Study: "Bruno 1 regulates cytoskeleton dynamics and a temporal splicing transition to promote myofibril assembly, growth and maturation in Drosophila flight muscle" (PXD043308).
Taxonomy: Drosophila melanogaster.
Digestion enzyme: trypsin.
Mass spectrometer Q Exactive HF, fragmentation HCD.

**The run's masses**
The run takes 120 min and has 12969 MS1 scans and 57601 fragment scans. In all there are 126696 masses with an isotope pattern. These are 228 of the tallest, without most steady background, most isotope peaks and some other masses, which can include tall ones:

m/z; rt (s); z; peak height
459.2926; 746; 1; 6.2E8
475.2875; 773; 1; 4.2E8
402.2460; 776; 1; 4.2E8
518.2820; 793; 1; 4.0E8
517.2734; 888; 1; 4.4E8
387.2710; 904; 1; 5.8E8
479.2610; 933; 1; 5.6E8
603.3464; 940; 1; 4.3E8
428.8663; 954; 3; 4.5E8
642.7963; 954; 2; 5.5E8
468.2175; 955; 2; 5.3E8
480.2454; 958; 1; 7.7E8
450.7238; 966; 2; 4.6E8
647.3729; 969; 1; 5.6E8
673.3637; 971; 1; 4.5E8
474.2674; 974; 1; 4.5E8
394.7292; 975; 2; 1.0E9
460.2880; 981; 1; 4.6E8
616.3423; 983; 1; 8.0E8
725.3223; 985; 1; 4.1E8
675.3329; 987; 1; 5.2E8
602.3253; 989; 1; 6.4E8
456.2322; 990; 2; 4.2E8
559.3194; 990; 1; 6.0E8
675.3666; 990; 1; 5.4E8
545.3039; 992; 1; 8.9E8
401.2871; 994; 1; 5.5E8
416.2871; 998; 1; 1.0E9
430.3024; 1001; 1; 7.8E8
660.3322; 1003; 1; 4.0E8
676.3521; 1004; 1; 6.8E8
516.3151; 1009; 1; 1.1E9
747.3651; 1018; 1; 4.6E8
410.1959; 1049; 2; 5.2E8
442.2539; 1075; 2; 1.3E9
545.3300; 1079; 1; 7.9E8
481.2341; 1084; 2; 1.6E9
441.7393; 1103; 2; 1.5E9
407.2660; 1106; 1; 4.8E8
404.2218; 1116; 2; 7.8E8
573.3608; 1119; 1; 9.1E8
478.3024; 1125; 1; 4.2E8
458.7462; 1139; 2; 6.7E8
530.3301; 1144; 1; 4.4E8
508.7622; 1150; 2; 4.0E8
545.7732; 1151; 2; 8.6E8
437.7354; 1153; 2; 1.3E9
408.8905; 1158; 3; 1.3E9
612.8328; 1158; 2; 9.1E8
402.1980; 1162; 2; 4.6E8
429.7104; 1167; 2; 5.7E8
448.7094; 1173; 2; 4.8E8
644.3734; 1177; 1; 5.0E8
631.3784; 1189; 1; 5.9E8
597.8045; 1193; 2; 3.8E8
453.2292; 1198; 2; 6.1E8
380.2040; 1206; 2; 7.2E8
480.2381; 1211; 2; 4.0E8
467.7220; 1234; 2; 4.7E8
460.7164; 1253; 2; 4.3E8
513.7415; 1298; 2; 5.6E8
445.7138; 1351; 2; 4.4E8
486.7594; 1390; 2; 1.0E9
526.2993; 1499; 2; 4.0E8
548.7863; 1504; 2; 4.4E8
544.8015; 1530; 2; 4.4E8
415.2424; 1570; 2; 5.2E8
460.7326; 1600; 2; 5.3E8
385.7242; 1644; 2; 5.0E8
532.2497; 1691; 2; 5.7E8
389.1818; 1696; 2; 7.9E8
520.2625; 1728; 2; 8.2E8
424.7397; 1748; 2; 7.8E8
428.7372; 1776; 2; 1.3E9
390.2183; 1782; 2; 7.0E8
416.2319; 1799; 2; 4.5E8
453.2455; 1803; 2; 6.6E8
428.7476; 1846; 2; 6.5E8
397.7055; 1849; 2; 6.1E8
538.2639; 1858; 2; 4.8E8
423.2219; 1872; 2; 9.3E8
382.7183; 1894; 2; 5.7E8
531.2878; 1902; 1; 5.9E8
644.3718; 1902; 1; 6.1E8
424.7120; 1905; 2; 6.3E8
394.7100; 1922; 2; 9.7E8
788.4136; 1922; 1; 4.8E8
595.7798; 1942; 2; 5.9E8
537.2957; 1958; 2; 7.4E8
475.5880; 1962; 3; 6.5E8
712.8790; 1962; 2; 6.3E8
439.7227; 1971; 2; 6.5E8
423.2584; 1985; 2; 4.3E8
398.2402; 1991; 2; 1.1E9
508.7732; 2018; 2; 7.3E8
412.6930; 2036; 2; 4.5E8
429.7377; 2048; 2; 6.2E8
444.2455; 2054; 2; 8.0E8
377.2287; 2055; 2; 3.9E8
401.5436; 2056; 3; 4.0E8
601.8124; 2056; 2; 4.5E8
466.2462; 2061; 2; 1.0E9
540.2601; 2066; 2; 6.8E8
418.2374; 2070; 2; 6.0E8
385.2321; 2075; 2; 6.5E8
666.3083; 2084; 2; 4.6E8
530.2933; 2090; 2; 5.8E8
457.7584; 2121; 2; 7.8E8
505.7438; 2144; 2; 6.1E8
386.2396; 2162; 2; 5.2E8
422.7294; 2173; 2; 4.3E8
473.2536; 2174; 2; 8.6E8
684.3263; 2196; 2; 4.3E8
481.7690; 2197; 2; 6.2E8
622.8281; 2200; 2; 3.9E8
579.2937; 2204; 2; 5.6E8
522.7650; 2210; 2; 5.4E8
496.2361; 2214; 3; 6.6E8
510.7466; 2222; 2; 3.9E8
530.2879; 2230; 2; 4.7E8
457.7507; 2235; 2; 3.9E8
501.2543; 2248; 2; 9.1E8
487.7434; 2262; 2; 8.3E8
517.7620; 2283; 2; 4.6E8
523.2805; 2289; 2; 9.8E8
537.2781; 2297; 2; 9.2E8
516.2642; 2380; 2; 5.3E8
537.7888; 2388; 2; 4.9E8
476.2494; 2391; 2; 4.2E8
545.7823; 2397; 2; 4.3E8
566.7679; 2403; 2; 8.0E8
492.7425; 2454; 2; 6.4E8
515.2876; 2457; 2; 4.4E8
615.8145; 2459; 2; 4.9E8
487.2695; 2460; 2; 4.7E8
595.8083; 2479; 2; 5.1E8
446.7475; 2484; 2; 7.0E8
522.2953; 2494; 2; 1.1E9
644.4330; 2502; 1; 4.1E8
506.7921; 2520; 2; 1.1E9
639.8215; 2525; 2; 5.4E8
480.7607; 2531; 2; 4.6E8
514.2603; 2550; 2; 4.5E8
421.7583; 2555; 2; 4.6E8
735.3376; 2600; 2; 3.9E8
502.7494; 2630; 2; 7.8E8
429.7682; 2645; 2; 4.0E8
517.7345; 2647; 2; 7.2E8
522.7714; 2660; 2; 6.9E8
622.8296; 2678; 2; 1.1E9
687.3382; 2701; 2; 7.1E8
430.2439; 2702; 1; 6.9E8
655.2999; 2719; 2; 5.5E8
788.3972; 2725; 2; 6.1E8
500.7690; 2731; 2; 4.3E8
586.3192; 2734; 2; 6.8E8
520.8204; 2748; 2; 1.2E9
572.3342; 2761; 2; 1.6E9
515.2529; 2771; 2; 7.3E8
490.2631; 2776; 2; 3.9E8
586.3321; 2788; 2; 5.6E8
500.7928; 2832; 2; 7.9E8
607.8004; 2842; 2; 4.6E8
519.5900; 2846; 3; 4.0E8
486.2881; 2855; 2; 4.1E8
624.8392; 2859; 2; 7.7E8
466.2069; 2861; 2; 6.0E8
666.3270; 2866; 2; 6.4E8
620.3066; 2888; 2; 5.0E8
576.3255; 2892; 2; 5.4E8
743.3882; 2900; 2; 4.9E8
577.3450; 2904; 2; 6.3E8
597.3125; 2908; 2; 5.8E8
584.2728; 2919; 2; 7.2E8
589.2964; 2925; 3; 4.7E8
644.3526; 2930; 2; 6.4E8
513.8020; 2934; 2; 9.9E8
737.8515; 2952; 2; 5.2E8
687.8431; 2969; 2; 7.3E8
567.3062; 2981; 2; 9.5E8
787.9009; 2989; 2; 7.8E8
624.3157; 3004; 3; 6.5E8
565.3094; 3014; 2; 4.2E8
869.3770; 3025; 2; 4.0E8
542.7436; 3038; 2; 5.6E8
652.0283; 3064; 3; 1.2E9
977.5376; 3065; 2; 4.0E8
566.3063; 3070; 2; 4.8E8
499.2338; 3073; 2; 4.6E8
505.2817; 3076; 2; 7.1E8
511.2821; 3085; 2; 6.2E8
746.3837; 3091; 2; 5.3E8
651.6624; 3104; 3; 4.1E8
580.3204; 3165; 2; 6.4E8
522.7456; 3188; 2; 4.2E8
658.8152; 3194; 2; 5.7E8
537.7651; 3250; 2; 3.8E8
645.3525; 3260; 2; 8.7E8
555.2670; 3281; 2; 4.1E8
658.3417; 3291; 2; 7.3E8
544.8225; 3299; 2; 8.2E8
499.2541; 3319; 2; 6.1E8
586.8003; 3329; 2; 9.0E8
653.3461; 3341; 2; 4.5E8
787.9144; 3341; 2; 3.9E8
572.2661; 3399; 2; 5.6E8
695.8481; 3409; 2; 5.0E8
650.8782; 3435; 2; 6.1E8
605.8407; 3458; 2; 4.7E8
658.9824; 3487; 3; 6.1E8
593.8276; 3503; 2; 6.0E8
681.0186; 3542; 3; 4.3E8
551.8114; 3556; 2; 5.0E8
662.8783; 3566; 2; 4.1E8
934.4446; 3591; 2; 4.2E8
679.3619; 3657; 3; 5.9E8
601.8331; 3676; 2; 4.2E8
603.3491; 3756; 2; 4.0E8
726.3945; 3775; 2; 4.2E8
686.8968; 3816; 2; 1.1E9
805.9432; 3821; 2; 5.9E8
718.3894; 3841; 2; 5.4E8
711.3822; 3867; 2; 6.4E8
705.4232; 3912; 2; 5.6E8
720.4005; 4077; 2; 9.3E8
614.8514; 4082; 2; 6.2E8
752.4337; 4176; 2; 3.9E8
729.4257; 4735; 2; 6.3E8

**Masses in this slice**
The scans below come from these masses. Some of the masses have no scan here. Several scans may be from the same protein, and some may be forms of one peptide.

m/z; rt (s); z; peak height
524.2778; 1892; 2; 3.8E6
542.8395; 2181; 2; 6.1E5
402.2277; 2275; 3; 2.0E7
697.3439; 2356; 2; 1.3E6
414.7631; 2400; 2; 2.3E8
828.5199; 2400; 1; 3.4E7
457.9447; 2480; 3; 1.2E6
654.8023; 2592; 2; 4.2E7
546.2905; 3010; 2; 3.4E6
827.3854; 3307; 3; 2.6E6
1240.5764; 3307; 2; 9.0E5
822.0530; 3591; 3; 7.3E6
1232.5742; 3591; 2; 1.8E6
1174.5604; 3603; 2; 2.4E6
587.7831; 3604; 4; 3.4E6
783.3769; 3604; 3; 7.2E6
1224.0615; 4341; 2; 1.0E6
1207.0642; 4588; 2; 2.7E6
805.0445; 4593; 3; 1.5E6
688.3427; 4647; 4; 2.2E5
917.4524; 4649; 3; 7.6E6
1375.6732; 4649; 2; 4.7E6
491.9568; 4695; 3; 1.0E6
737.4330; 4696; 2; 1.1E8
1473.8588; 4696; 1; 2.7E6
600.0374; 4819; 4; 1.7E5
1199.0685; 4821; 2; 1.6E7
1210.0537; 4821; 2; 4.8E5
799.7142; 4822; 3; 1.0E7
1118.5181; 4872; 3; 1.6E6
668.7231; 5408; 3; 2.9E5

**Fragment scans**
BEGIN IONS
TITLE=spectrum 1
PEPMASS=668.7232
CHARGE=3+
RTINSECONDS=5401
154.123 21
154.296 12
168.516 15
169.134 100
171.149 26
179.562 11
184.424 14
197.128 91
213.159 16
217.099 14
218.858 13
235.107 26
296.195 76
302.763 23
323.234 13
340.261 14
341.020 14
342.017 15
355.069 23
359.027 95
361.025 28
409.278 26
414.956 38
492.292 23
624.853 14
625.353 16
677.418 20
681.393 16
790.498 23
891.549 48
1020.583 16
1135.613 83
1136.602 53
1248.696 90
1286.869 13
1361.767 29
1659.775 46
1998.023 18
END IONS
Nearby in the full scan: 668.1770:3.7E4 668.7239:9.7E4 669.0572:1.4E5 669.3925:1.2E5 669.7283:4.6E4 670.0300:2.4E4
Peak labels:
ion	m/z
y4	492.292
y5 +K(cam)	677.418
y6 +L	790.498
y7 +T	891.549
y8 +E	1020.583
y9 +D	1135.613
y10 +L	1248.696
y10++	624.853
y11 +L	1361.767
y11++	681.393
b2 +FS	235.107
b2-H2O	217.099
int PVV	296.195
int IPVV	409.278
y10++ isotope	625.353
Peptide candidates:
#1 FSIPVVLLDETLK(cam)FVAR | 0.90

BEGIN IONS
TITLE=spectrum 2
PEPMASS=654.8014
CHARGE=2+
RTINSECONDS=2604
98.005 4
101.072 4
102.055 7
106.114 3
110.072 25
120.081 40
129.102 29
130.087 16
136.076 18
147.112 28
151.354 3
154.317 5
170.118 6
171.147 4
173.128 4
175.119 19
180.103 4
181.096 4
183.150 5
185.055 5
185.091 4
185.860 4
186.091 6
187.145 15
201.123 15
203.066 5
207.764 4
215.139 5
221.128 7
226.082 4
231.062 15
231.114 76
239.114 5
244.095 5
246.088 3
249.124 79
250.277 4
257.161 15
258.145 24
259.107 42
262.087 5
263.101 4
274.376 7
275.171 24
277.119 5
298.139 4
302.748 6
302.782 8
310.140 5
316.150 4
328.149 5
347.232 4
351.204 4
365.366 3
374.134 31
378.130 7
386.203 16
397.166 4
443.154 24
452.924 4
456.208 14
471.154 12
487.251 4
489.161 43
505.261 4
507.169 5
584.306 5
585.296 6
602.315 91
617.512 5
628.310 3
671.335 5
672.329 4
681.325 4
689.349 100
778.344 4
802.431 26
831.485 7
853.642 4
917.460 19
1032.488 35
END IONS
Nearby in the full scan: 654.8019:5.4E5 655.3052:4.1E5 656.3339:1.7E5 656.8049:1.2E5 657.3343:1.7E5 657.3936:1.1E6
Peak labels:
ion	m/z
y1 +K	147.112
y2 +Q	275.171
y4 +TE	505.261
y5 +P	602.315
y6 +S	689.349
y7 +L	802.431
y8 +D	917.460
y9 +D	1032.488
b2 +EF	277.119
b4 +DD	507.169
y1-H2O	129.102
y1-NH3	130.087
y2-H2O	257.161
y2-NH3	258.145
y3-H2O	386.203
y4-H2O	487.251
y5-H2O	584.306
y5-NH3	585.296
y6-H2O	671.335
y6-NH3	672.329
b2-H2O	259.107
b3-H2O	374.134
b4-H2O	489.161
a1	102.055
a2	249.124
int LS-CO	173.128
int SP	185.091
int LS	201.123
int DD-CO	203.066
int DD	231.062
int FD	263.101
int DLS-H2O	298.139
int PTE-H2O	310.140
int DLS	316.150
int PTE	328.149
int FDD	378.130
int PTEQ	456.208
immonium Q	101.072
immonium F	120.081
Peptide candidates:
#1 EFDDLSPTEQK | 0.99

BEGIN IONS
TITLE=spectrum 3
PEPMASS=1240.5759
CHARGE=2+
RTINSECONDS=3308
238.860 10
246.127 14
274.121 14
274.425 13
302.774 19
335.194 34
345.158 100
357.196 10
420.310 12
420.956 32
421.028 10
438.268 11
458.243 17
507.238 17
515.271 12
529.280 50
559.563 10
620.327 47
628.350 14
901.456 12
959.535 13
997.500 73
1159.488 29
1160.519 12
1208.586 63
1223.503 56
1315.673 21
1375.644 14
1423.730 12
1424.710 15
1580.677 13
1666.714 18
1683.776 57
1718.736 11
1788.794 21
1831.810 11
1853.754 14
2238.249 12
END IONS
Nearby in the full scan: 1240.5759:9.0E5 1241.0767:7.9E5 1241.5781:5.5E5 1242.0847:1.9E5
Peak labels:
ion	m/z
y3 +STK	335.194
y5 +GD	507.238
y6 +L	620.327
y11	1223.503
y15	1666.714
b2 +C(cam)L	274.121
b3 +A	345.158
b4 +L	458.243
b5 +A	529.280
b6 +V	628.350
b9 +ADS	901.456
y17-CH4SO	1788.794
a2	246.127
int PMK	357.196
Peptide candidates:
#1 C(cam)LALAVADSPMKPDEM(ox)DLGDSTK | 0.98

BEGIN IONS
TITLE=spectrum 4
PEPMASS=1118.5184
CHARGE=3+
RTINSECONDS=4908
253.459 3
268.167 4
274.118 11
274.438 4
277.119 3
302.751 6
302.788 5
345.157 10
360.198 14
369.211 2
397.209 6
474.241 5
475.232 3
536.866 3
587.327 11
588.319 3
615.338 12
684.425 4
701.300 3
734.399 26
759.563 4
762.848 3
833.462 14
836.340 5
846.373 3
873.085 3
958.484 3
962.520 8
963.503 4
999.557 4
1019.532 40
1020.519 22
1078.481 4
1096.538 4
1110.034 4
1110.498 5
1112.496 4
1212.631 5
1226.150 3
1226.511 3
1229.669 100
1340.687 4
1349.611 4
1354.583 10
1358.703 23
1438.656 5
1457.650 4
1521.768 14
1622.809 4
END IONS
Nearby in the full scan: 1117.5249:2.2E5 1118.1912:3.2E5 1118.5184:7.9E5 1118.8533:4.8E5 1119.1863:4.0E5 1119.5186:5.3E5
Peak labels:
ion	m/z
y3 +GQR	360.198
y4 +N	474.241
y5 +L	587.327
y6 +F	734.399
y7 +V	833.462
y8 +E	962.520
y9 +G	1019.532
y11 +PI	1229.669
y11++	615.338
y12 +E	1358.703
y13 +Y	1521.768
y14 +T	1622.809
b8	836.340
b10 +LE	1078.481
b12 +FE	1354.583
y11-NH3	1212.631
y12-H2O	1340.687
p-NH3+++	1112.496
int PIG	268.167
int EF	277.119
int EPIG	397.209
Peptide candidates:
#1 VEGNDSSFLEFEMTGSTYEPIGEVFLNGQR via the M+1 peak | 0.90

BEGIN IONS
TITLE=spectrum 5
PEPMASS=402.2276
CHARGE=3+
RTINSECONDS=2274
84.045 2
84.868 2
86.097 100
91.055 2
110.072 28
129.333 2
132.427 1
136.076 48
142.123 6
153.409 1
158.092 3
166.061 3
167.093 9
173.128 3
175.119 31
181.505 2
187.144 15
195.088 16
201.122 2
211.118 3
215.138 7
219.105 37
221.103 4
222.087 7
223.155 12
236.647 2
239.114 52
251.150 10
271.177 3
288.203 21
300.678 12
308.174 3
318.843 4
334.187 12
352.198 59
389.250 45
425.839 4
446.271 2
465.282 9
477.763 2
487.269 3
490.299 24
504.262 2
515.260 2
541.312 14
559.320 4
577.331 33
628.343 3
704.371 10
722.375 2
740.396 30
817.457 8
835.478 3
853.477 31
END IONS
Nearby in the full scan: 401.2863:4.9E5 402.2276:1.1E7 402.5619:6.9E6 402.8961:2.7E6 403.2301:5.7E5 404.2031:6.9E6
Peak labels:
ion	m/z
y1 +R	175.119
y2 +L	288.203
y3 +T	389.250
y4 +T	490.299
y5 +S	577.331
y6 +Y	740.396
y7 +I	853.477
b2 +IT	215.138
b3 +H	352.198
b4 +I	465.282
b5 +Y	628.343
y1-NH3	158.092
y2-NH3	271.177
y4-H2O++	236.647
y5-H2O	559.320
y6-H2O	722.375
y7-H2O	835.478
b3-H2O	334.187
a2	187.144
int TH-CO	211.118
int TH-H2O	221.103
int HI-CO	223.155
int TH	239.114
int HI	251.150
int THIY	515.260
immonium L/I	86.097
immonium H	110.072
immonium Y	136.076
Peptide candidates:
#1 ITHIYSTTLR | 0.99

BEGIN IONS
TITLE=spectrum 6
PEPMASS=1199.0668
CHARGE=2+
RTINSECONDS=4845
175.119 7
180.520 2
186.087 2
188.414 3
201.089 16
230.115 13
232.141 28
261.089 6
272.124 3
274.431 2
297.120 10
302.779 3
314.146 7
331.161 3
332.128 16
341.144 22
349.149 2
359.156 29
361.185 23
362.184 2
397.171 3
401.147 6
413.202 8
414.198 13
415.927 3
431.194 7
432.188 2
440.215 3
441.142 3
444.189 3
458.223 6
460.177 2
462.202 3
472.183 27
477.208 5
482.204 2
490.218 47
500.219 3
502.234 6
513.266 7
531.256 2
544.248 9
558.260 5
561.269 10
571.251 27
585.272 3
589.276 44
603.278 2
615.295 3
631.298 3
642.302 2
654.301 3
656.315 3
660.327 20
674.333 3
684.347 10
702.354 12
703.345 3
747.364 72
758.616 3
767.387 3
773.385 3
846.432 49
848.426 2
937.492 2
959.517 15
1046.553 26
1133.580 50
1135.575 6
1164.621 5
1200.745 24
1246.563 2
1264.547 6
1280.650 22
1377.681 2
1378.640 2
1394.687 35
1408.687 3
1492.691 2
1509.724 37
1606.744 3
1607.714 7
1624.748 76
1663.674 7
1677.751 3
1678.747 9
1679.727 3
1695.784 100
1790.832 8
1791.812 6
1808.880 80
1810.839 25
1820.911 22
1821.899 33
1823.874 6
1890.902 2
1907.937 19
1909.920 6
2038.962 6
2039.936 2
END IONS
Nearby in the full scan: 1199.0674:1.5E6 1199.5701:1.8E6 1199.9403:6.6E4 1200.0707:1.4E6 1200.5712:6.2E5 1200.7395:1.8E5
Peak labels:
ion	m/z
y1 +R	175.119
y2 +G	232.141
y3 +E	361.185
y4 +E	490.218
y6 +AV	660.327
y7 +S	747.364
y8 +V	846.432
y9 +I	959.517
y10 +S	1046.553
y11 +S	1133.580
y12 +F	1280.650
y13 +N	1394.687
y14 +D	1509.724
y15 +D	1624.748
y16 +A	1695.784
y17 +L	1808.880
y19 +MV	2038.962
b3 +SAA	230.115
b4 +E	359.156
b6 +MV	589.276
b7 +L	702.354
b8 +A	773.385
b12	1264.547
b19	1907.937
y13-NH3	1377.681
y14-NH3	1492.691
y15-H2O	1606.744
y15-NH3	1607.714
y16-H2O	1677.751
y16-NH3	1678.747
b4-H2O	341.144
b5-H2O	472.183
b6-H2O	571.251
b7-H2O	684.347
b12-H2O	1246.563
b18-H2O	1790.832
b18-NH3	1791.812
b19-NH3	1890.902
a4	331.161
a6	561.269
int AE	201.089
int EM	261.089
int AAE	272.124
int AEM	332.128
int NFS	349.149
int AEMV	431.194
Peptide candidates:
#1 SAAEMVLADDNFSSIVSAVEEGR | 0.99

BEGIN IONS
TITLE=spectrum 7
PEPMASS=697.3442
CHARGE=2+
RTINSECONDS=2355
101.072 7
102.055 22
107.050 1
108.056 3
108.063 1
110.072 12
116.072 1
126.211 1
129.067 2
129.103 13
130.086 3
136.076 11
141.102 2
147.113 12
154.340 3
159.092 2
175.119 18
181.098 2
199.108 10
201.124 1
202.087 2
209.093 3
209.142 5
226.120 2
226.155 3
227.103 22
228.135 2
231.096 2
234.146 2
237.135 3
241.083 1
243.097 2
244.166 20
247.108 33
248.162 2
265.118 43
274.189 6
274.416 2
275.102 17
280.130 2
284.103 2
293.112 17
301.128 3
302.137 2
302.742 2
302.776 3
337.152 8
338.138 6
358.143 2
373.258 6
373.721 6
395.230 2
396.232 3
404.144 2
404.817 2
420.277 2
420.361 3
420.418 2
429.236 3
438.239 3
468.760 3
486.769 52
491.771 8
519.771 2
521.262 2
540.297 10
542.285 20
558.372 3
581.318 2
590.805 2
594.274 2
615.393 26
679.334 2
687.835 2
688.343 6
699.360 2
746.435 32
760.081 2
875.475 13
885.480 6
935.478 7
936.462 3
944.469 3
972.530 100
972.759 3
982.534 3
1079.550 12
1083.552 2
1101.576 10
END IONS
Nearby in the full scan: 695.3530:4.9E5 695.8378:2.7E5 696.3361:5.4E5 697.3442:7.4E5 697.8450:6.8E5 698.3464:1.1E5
Peak labels:
ion	m/z
y1 +R	175.119
y2 +V	274.189
y3 +V	373.258
y4 +K(cam)	558.372
y5 +G	615.393
y6 +M	746.435
y6++	373.721
y7 +E	875.475
y7++	438.239
y8 +P	972.530
y8++	486.769
y9 +E	1101.576
b2 +EY	293.112
y7-H2O++	429.236
y9-H2O	1083.552
y9-H2O++	542.285
b2-H2O	275.102
b3-H2O	404.144
a1	102.055
a2	265.118
p-H2O++	688.343
int EP-CO	199.108
int EP-H2O	209.093
int EP	227.103
int PEM	358.143
immonium Y	136.076
Peptide candidates:
#1 EYEPEMGK(cam)VVR | 0.75

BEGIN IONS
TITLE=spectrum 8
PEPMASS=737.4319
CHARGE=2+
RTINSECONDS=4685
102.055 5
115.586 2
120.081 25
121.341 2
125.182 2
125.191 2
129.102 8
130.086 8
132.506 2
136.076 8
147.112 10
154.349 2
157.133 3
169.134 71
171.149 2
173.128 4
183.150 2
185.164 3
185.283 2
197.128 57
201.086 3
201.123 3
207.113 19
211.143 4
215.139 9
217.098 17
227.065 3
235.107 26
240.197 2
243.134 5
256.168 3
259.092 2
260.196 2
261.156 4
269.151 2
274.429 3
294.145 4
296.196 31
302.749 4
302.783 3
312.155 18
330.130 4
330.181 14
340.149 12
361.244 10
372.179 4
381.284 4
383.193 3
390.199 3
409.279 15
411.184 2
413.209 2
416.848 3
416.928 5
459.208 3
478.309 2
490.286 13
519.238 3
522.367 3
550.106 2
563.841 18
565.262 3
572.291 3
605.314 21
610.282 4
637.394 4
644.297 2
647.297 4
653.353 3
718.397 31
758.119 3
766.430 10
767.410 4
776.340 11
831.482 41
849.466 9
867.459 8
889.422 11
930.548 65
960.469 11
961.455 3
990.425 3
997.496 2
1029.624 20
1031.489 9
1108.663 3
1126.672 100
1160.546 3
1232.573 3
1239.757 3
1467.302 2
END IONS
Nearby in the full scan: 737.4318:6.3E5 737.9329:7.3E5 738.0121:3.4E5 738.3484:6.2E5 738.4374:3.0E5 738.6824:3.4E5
Against scan 1, the neutral mass is about 530.30 Da lighter. Shared peaks include scan 1's b2. Shifted by that mass: that scan's y6 to 260.196 (y2 here), y7 to 361.244 (y3 here), y8 to 490.286 (y4 here), y9 to 605.314 (y5 here), y10 to 718.397 (y6 here).
Peak labels:
ion	m/z
y1 +K	147.112
y2 +L	260.196
y3 +T	361.244
y4 +E	490.286
y5 +D	605.314
y6 +L	718.397
y7 +L	831.482
y8 +V	930.548
y9 +V	1029.624
y10 +P	1126.672
y10++	563.841
y11 +I	1239.757
b2 +FS	235.107
y1-H2O	129.102
y1-NH3	130.086
y10-H2O	1108.663
b2-H2O	217.098
b3-H2O	330.181
a2	207.113
int PV-CO	169.134
int SI-CO	173.128
int IP-CO	183.150
int PV	197.128
int SI	201.123
int IP	211.143
int TL	215.139
int PVV	296.196
int IPVV	409.279
int LDET	459.208
int PVVLL	522.367
int PVVLLD	637.394
immonium E	102.055
immonium F	120.081
Peptide candidates:
#1 FSIPVVLLDETLK | 0.99

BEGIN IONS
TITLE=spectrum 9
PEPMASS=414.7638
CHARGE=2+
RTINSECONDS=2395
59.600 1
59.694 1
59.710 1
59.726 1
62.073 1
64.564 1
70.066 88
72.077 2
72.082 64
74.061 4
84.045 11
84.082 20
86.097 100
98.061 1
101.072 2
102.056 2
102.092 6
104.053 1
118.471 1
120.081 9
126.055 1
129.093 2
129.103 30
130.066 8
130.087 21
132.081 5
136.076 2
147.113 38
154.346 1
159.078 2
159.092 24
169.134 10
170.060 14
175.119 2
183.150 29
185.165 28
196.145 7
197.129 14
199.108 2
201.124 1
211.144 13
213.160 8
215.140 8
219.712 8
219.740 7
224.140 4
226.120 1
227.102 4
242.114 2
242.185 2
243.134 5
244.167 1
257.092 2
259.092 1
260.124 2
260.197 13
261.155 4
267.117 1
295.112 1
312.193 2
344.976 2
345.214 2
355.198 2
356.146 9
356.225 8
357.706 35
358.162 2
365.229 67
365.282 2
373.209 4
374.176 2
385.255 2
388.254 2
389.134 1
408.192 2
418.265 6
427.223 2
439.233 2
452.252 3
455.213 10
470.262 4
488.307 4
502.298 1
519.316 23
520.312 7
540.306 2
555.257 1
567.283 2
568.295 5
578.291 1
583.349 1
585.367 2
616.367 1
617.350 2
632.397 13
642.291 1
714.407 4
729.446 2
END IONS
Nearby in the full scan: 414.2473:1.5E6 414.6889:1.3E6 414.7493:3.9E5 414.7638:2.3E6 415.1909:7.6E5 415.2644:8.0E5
Peak labels:
ion	m/z
y1 +K	147.113
y2 +L	260.197
y4 +SA	418.265
y5 +T	519.316
y6 +L	632.397
y7 +P	729.446
y7++	365.229
b2 +VP	197.129
y1-H2O	129.103
y1-NH3	130.087
y2-H2O	242.185
y4-NH3++	201.124
y7-H2O++	356.225
a2	169.134
int SA	159.078
int PL-CO	183.150
int PL	211.144
int LT	215.140
int TSA-H2O	242.114
int TSA	260.124
int PLT	312.193
int LTSA	373.209
int PLTSA	470.262
int PLTSAL	583.349
immonium P	70.066
immonium V	72.082
immonium T	74.061
immonium K-NH3	84.082
immonium L/I	86.097
Peptide candidates:
#1 VPLTSALK | 0.98

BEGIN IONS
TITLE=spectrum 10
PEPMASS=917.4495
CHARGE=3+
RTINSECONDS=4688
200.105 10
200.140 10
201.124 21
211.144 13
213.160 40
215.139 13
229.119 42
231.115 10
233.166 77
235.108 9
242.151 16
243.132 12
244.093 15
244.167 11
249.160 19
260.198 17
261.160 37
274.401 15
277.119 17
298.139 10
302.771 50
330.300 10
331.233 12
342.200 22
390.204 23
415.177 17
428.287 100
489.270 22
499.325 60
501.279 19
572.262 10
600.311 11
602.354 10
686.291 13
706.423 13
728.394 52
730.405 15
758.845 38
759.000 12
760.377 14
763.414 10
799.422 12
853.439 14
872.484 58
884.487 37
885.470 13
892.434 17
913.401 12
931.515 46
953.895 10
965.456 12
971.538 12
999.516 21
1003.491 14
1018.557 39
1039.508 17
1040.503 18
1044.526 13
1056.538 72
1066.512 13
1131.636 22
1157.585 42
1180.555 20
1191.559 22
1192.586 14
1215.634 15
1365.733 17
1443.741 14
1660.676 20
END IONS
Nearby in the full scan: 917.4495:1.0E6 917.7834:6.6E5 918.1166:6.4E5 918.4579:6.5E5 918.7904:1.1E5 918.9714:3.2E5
Peak labels:
ion	m/z
y2 +LK	260.198
y3 +A	331.233
y4 +P	428.287
y5 +A	499.325
y7 +ND	728.394
y9 +GV	884.487
y10 +D	999.516
y11 +G	1056.538
y12 +T	1157.585
b2 +IV	213.160
b3 +E	342.200
b4 +F	489.270
b5 +L	602.354
b6 +Q	730.405
b10	1191.559
y11-NH3	1039.508
b7-H2O	799.422
b9-H2O	1044.526
int EFL	390.204
y11-NH3 isotope	1040.503
Peptide candidates:
#1 IVEFLQSMNEISAMTGDGVNDAPALK | 0.99

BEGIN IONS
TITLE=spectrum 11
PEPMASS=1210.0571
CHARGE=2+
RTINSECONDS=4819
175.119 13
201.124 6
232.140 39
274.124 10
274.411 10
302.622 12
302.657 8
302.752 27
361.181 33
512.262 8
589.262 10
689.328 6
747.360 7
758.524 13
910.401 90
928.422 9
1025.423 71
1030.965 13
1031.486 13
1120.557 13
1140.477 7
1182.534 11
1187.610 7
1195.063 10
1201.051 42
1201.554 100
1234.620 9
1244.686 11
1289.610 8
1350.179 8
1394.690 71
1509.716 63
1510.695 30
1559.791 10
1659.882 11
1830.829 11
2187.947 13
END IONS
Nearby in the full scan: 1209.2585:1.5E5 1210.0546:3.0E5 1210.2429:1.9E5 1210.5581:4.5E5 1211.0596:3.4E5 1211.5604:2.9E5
Peak labels:
ion	m/z
y1 +R	175.119
y2 +G	232.140
y3 +E	361.181
y7	747.360
y13	1394.690
y14 +D	1509.716
y19++	1030.965
b6	589.262
b9 +LAD(na)	910.401
b10 +D	1025.423
b18	1830.829
b21 +VEE	2187.947
y13-NH3++	689.328
p-H2O++	1201.051
p-NH3++	1201.554
int SI	201.124
Peptide candidates:
#1 SAAEMVLADDNFSSIVSAVEEGR, carrying a sodium ion in place of a proton (+21.982 Da) at an undetermined site | 0.40

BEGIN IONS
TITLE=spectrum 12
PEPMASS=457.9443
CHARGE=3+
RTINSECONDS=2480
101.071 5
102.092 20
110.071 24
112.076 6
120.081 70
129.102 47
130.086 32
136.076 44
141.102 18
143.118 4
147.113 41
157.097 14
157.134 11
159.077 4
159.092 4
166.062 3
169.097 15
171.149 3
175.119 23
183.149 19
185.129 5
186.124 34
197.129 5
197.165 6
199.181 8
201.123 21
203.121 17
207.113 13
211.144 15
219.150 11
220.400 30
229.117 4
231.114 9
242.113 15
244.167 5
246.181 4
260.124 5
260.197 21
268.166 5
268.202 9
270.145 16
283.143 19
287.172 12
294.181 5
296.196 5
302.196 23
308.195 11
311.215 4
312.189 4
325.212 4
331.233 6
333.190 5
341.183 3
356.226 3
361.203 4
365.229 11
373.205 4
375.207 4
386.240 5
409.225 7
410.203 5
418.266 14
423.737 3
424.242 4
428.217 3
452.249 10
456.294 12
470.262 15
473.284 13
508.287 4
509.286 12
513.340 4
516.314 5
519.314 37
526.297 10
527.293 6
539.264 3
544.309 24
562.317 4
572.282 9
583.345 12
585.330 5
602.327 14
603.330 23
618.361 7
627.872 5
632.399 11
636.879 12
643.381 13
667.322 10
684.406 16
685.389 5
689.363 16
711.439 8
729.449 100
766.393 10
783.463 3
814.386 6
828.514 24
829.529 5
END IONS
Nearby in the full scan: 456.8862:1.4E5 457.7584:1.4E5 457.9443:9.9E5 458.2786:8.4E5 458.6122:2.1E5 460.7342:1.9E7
Relative to scan 9, this peptide measures about 543.30 Da heavier. Recurring here: scan 9's y1, y2, y4, y5, y6, y7 and y7++.
Peak labels:
ion	m/z
y1 +K	147.113
y2 +L	260.197
y3 +A	331.233
y4 +S	418.266
y5 +T	519.314
y6 +L	632.399
y7 +P	729.449
y7++	365.229
y8 +V	828.514
y12++	636.879
b2 +VG	157.097
b5 +TTK(cam)	544.309
b6 +V	643.381
y1-NH3	130.086
y4-NH3++	201.123
y7-H2O	711.439
y7-H2O++	356.226
y12-H2O++	627.872
b4-H2O	341.183
b5-H2O	526.297
a2	129.102
a5	516.314
int GTT-H2O	242.113
int GTT	260.124
int PLT-H2O	294.181
int PLT	312.189
int LTSA	373.205
int TK(cam)V	386.240
int PLTSA	470.262
int PLTSAL	583.345
Peptide candidates:
#1 VGTTK(cam)VPLTSALK | 0.75

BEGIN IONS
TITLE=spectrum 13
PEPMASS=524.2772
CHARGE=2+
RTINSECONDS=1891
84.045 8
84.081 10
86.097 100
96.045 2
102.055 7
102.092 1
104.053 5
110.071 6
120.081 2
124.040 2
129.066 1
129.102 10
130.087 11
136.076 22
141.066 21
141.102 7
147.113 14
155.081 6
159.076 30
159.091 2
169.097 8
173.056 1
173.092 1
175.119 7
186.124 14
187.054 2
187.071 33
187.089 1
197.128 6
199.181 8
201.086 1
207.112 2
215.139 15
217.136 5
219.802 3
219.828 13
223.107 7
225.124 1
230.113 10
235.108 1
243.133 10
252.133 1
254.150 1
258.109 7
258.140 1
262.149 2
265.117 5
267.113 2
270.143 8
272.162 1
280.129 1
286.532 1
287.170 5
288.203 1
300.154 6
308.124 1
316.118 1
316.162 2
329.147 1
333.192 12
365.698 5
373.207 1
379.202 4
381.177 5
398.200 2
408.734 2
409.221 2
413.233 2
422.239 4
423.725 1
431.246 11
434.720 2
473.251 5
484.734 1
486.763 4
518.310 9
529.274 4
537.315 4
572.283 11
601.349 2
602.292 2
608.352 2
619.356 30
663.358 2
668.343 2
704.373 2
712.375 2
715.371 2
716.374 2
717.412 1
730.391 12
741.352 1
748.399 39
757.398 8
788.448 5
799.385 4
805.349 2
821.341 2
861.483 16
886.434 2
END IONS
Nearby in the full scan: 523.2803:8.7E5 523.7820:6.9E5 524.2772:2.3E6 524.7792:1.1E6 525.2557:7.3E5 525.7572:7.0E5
Peak labels:
ion	m/z
y1 +K	147.113
y2 +W	333.192
y3 +K(cam)	518.310
y4 +T	619.356
y5 +E	748.399
y6 +I	861.483
y6++	431.246
b2 +GE	187.071
b3 +I	300.154
y1-H2O	129.102
y1-NH3	130.087
y2-NH3	316.162
y4-H2O	601.349
y5-H2O	730.391
y5-H2O++	365.698
y6-H2O++	422.239
y7-H2O++	486.763
a2	159.076
a3	272.162
int EI-CO	215.139
int EI-H2O	225.124
int EI	243.133
int TK(cam)	287.170
int TK(cam)W	473.251
int ETK(cam)W	602.292
immonium E-H2O	84.045
immonium K-NH3	84.081
immonium L/I	86.097
immonium E	102.055
immonium W	159.091
Peptide candidates:
#1 GEIETK(cam)WK | 0.90

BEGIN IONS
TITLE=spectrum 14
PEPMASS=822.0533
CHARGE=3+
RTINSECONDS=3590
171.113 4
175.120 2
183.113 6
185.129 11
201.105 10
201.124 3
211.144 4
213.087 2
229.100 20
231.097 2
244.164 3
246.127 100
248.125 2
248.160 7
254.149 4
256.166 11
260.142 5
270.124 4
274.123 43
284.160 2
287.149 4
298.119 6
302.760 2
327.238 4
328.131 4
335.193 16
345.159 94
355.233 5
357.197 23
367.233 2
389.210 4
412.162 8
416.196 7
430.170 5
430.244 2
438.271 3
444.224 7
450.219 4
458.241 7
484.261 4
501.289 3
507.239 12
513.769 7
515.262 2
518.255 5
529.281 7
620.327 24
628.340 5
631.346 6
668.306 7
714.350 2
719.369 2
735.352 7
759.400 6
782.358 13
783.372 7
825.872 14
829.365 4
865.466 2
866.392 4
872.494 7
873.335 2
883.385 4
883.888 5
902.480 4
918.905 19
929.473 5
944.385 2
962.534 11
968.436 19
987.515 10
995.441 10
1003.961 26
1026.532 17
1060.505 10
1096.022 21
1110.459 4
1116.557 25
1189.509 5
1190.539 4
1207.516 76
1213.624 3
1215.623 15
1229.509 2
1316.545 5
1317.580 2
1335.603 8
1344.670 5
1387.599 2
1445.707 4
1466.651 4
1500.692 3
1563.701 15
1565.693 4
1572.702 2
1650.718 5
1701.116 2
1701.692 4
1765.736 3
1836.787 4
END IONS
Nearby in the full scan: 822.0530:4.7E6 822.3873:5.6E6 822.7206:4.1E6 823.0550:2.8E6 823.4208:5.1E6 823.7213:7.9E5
Compared with scan 3, this peptide measures about 16.00 Da lighter. Shared peaks include scan 3's b2, b3, b4, b5, b6, y3, y5 and y6. Moved by the same mass: that scan's y11 to 1207.516, y15 to 1650.718.
Peak labels:
ion	m/z
y2 +TK	248.160
y3 +S	335.193
y4 +D	450.219
y5 +G	507.239
y6 +L	620.327
y7 +D	735.352
y8 +M	866.392
y9 +E	995.441
y10 +D	1110.459
y11 +P	1207.516
y12 +K	1335.603
y12++	668.306
y13 +M	1466.651
y14 +P	1563.701
y14++	782.358
y15 +S	1650.718
y15++	825.872
y16 +D	1765.736
y16++	883.385
y17 +A	1836.787
y17++	918.905
y18++ +V	968.436
y19++ +A	1003.961
y20++ +L	1060.505
y21++ +A	1096.022
b2 +C(cam)L	274.123
b3 +A	345.159
b4 +L	458.241
b5 +A	529.281
b6 +V	628.340
y11-H2O	1189.509
y12-H2O	1317.580
a2	246.127
a5	501.289
int AV	171.113
int LA	185.129
int PM-CO	201.105
int PD	213.087
int PM	229.100
int ALA	256.166
int MK	260.142
int ALAV	355.233
int PMK	357.197
y16++ isotope	883.888
Peptide candidates:
#1 C(cam)LALAVADSPMKPDEMDLGDSTK | 0.99

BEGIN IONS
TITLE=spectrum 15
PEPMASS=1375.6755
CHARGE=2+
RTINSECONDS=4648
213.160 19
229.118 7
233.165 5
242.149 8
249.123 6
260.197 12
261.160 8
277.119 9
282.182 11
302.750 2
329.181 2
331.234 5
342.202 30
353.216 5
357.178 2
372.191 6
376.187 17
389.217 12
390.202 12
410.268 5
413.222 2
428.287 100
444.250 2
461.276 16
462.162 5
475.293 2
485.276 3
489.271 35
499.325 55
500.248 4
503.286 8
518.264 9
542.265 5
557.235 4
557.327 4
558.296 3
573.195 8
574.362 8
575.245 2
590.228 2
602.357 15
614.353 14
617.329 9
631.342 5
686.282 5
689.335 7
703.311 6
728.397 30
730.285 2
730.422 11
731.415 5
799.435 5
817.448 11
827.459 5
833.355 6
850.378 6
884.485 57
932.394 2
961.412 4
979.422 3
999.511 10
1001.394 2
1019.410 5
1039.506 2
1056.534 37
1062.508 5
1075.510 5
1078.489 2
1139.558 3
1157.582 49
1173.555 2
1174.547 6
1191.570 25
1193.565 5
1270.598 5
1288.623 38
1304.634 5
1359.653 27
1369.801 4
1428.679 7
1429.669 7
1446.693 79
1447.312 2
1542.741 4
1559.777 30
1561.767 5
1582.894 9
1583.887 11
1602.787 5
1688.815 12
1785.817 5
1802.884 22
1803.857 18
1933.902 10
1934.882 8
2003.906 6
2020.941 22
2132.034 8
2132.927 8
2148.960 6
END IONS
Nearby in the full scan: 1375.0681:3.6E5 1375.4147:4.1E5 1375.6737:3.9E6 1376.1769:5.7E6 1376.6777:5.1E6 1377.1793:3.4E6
The same neutral mass as scan 10, at another charge. Recurring here: scan 10's y3, y4, y5, y7, y9, y10, y11 and y12.
Peak labels:
ion	m/z
y2 +LK	260.197
y3 +A	331.234
y4 +P	428.287
y5 +A	499.325
y6 +D	614.353
y7 +N	728.397
y8 +V	827.459
y9 +G	884.485
y10 +D	999.511
y11 +G	1056.534
y12 +T	1157.582
y13 +M	1288.623
y14 +A	1359.653
y15 +S	1446.693
y16 +I	1559.777
y17 +E	1688.815
y18 +N	1802.884
y19 +M	1933.902
y20 +S	2020.941
b2 +IV	213.160
b3 +E	342.202
b4 +F	489.271
b5 +L	602.357
b6 +Q	730.422
b7 +S	817.448
b10 +MNE	1191.570
y11-NH3	1039.506
y12-H2O	1139.558
y13-H2O	1270.598
y15-H2O	1428.679
y15-NH3	1429.669
y16-NH3	1542.741
y18-NH3	1785.817
y20-NH3	2003.906
b7-H2O	799.435
b10-H2O	1173.555
b10-NH3	1174.547
a4	461.276
a5	574.362
int VE	229.118
int FL-CO	233.165
int LQ	242.149
int EF-CO	249.123
int FL	261.160
int EF	277.119
int PAL	282.182
int LQS	329.181
int APAL	353.216
int NEI	357.178
int EFL-H2O	372.191
int VEF	376.187
int FLQ	389.217
int EFL	390.202
int EFLQ	518.264
Peptide candidates:
#1 IVEFLQSMNEISAMTGDGVNDAPALK | 0.99

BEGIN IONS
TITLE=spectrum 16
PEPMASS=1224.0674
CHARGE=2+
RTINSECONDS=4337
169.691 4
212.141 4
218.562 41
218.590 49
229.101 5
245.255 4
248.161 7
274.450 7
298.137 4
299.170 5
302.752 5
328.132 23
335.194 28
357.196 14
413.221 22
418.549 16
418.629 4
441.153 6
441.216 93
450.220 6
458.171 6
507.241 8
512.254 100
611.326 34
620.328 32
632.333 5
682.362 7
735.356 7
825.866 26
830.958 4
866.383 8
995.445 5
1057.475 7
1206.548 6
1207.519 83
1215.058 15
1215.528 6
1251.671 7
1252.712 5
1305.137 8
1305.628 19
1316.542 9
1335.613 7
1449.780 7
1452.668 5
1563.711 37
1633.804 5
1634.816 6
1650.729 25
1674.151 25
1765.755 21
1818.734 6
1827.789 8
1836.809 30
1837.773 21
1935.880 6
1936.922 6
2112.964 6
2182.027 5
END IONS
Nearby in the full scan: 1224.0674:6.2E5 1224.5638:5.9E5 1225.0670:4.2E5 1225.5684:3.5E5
Against scan 14, the neutral mass is about 17.02 Da lighter. Recurring here: that scan's y9, y11, y12, y14, y15, y15++, y16 and y17. Shifted by that mass: that scan's b4 to 441.216, b5 to 512.254, b6 to 611.326.
Peak labels:
ion	m/z
y2 +TK	248.161
y3 +S	335.194
y4 +D	450.220
y5 +G	507.241
y6 +L	620.328
y7 +D	735.356
y8 +M	866.383
y9 +E	995.445
y11 +PD	1207.519
y12 +K	1335.613
y14 +PM	1563.711
y15 +S	1650.729
y15++	825.866
y16 +D	1765.755
y17 +A	1836.809
y18 +V	1935.880
b3 +C(pyrocam)LA	328.132
b4 +L	441.216
b5 +A	512.254
b6 +V	611.326
b7 +A	682.362
b14	1452.668
b17 +EMD	1827.789
b20 +LGD	2112.964
a2	229.101
a4	413.221
p-H2O++	1215.058
p-NH3++	1215.528
int PMK	357.196
Peptide candidates:
#1 C(pyrocam)LALAVADSPMKPDEMDLGDSTK | 0.70

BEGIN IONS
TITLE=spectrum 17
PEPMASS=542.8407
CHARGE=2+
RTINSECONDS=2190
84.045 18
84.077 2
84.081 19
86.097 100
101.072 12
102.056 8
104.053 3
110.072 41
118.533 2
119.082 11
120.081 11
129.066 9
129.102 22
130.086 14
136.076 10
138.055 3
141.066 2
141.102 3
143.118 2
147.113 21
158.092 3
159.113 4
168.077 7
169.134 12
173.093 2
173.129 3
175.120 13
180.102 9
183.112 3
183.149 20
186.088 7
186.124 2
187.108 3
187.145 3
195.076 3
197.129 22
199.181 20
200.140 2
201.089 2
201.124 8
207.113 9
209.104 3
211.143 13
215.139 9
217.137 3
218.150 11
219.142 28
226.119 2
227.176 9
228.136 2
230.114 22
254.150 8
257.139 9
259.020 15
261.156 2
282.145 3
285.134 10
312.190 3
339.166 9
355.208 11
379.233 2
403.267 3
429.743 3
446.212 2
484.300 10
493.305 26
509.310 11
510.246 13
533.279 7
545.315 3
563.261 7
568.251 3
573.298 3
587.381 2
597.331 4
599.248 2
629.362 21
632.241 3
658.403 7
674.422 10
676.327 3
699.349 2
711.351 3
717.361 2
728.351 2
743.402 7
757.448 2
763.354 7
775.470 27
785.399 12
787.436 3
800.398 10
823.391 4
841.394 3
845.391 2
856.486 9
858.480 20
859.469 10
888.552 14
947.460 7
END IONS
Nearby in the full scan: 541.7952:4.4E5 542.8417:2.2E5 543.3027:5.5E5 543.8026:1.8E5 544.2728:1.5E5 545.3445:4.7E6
Against scan 9, this peptide measures about 256.15 Da heavier. Recurring here: scan 9's b2 and y1. Shifted by that mass, divided by the ion's charge: scan 9's y4 to 674.422 (y6 here), y5 to 775.470 (y7 here), y6 to 888.552 (y8 here), y7++ to 493.305 (y9++ here).
Peak labels:
ion	m/z
y1 +K	147.113
y2 +A	218.150
y3 +K(cam)	403.267
y6 +SAL	674.422
y7 +T	775.470
y8 +L	888.552
y9++ +P	493.305
b2 +VP	197.129
y1-H2O	129.102
y1-NH3	130.086
y2-H2O	200.140
y2-NH3	201.124
y7-H2O++	379.233
y9-H2O++	484.300
a2	169.134
int PLT	312.190
immonium K-NH3	84.081
immonium L/I	86.097
Peptide candidates:
#1 VPLTSALK(cam)AK | 0.90

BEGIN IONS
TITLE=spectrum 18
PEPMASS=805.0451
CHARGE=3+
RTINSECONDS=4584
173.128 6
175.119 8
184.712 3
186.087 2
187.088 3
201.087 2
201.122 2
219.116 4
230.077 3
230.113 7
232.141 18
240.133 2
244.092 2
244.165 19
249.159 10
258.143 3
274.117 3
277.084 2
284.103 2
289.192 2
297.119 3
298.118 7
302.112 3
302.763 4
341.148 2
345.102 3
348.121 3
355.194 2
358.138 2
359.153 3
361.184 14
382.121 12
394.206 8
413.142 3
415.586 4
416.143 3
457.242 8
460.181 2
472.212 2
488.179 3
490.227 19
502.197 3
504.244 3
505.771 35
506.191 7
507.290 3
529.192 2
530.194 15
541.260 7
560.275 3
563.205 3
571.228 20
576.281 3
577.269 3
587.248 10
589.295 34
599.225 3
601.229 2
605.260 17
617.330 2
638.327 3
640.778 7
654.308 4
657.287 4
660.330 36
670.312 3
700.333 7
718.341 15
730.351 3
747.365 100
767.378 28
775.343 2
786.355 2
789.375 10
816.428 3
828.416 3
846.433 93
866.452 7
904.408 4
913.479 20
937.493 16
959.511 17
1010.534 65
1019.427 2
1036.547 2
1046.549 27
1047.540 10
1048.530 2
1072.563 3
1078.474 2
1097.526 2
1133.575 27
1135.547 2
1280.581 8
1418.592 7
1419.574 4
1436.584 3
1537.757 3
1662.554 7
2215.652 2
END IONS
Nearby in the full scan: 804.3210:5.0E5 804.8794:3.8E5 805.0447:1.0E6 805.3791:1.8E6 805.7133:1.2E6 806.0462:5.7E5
Relative to scan 6, this peptide measures about 15.99 Da heavier. The peaks in common include scan 6's y3, y4, y6, y7, y8, y9, y10 and y11. Moved by the same mass: that scan's b6 to 605.260, b7 to 718.341, b8 to 789.375.
Peak labels:
ion	m/z
y1 +R	175.119
y2 +G	232.141
y3 +E	361.184
y4 +E	490.227
y5 +V	589.295
y6 +A	660.330
y7 +S	747.365
y8 +V	846.433
y9 +I	959.511
y10 +S	1046.549
y11 +S	1133.575
b3 +SAA	230.113
b4 +E	359.153
b5 +M(ox)	506.191
b6 +V	605.260
b7 +L	718.341
b8 +A	789.375
b9 +D	904.408
b10 +D	1019.427
y4-H2O	472.212
y8-H2O	828.416
b4-H2O	341.148
b5-H2O	488.179
b6-CH4SO	541.260
b6-H2O	587.248
b7-H2O	700.333
b14-H2O	1436.584
int SI-CO	173.128
int AE	201.087
int SI	201.122
int DN	230.077
int VSA-H2O	240.133
int VSA	258.143
int EM(ox)	277.084
int DDN	345.102
int AEM(ox)	348.121
int ADDN	416.143
Peptide candidates:
#1 SAAEM(ox)VLADDNFSSIVSAVEEGR | 0.99

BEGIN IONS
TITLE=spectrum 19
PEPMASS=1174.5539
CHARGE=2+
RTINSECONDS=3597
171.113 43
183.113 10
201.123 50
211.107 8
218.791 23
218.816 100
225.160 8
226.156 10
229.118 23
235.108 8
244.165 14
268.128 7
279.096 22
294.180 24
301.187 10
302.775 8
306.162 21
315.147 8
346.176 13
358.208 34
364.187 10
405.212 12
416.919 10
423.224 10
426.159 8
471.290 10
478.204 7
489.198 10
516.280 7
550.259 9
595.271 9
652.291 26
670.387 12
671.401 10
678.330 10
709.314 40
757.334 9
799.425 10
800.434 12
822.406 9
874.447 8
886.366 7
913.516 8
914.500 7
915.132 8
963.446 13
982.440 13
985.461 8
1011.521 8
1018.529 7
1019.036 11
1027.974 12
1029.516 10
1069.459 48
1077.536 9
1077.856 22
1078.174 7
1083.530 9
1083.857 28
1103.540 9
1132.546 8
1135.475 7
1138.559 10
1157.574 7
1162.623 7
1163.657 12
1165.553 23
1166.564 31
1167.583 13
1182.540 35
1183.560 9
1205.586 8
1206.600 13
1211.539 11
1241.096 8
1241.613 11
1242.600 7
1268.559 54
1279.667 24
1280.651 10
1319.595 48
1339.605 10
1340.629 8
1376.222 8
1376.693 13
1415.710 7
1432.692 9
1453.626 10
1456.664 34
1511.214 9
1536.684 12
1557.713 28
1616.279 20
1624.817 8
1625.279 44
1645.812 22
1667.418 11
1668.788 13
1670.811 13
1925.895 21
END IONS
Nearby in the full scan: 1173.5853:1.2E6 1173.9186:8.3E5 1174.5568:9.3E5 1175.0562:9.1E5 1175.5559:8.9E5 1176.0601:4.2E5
Peak labels:
ion	m/z
y2 +FK	294.180
y3 +E	423.224
y5 +GD	595.271
y6 +G	652.291
y7 +G	709.314
y8 +L	822.406
y9 +C(cam)	982.440
y10 +S	1069.459
y11 +L	1182.540
y12 +H	1319.595
y13 +H	1456.664
y14 +T	1557.713
y15 +L	1670.811
b2 +LS	201.123
b3 +Y	364.187
b4 +W	550.259
b5 +Q	678.330
b8 +LTH	1029.516
b9 +H	1166.564
b10 +L	1279.667
b17	1925.895
b17++	963.446
b18++ +E	1027.974
y3-H2O	405.212
b2-H2O	183.113
b3-H2O	346.176
b7-H2O	874.447
b8-H2O	1011.521
p-H2O++	1165.553
Peptide candidates:
#1 LSYWQLTHHLSC(cam)LGGGDEFK | 0.90

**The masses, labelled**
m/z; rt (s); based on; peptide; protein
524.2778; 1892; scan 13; GEIETK(cam)WK; SERCA
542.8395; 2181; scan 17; VPLTSALK(cam)AK; SERCA
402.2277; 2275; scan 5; ITHIYSTTLR; SERCA
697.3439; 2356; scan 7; EYEPEMGK(cam)VVR (uncertain); SERCA, if the peptide is right
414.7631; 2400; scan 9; VPLTSALK; SERCA
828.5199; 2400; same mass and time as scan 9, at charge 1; VPLTSALK; SERCA
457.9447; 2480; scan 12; VGTTK(cam)VPLTSALK (uncertain); SERCA, if the peptide is right
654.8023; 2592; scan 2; EFDDLSPTEQK; SERCA
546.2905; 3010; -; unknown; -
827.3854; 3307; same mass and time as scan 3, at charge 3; C(cam)LALAVADSPMKPDEM(ox)DLGDSTK; SERCA
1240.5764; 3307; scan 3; C(cam)LALAVADSPMKPDEM(ox)DLGDSTK; SERCA
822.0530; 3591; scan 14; C(cam)LALAVADSPMKPDEMDLGDSTK; SERCA
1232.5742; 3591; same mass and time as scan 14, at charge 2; C(cam)LALAVADSPMKPDEMDLGDSTK; SERCA
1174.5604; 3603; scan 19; LSYWQLTHHLSC(cam)LGGGDEFK; SERCA
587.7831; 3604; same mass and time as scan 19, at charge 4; LSYWQLTHHLSC(cam)LGGGDEFK; SERCA
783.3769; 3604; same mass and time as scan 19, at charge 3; LSYWQLTHHLSC(cam)LGGGDEFK; SERCA
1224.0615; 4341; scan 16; C(pyrocam)LALAVADSPMKPDEMDLGDSTK (uncertain); SERCA, if the peptide is right
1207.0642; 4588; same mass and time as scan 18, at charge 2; SAAEM(ox)VLADDNFSSIVSAVEEGR; SERCA
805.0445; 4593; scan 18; SAAEM(ox)VLADDNFSSIVSAVEEGR; SERCA
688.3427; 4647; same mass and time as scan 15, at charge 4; IVEFLQSMNEISAMTGDGVNDAPALK; SERCA
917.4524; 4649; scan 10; IVEFLQSMNEISAMTGDGVNDAPALK; SERCA
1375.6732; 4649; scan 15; IVEFLQSMNEISAMTGDGVNDAPALK; SERCA
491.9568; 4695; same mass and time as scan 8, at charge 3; FSIPVVLLDETLK; SERCA
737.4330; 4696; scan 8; FSIPVVLLDETLK; SERCA
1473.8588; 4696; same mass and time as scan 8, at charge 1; FSIPVVLLDETLK; SERCA
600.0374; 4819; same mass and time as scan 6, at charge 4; SAAEMVLADDNFSSIVSAVEEGR; SERCA
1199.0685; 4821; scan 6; SAAEMVLADDNFSSIVSAVEEGR; SERCA
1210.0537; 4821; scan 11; SAAEMVLADDNFSSIVSAVEEGR and a sodium ion in place of a proton (+21.982 Da), position not fixed by the fragments (only a guess); SERCA, if the peptide is right
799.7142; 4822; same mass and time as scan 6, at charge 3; SAAEMVLADDNFSSIVSAVEEGR; SERCA
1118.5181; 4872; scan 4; VEGNDSSFLEFEMTGSTYEPIGEVFLNGQR via the M+1 peak; SERCA
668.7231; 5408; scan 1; FSIPVVLLDETLK(cam)FVAR; SERCA

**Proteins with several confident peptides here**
- Scans 1, 2, 3, 4, 5, 6, 8, 9, 10, 13, 14, 15, 17, 18 and 19: 12 peptides of Calcium-transporting ATPase sarcoplasmic/endoplasmic reticulum type (SERCA, P22700). These scans cover residues 165-174, 372-401, 473-480, 535-544, 561-583, 657-667, 687-712, 729-751, 865-884 and 973-989 of its 1020 residues. Scans 7, 11, 12 and 16 may belong here too.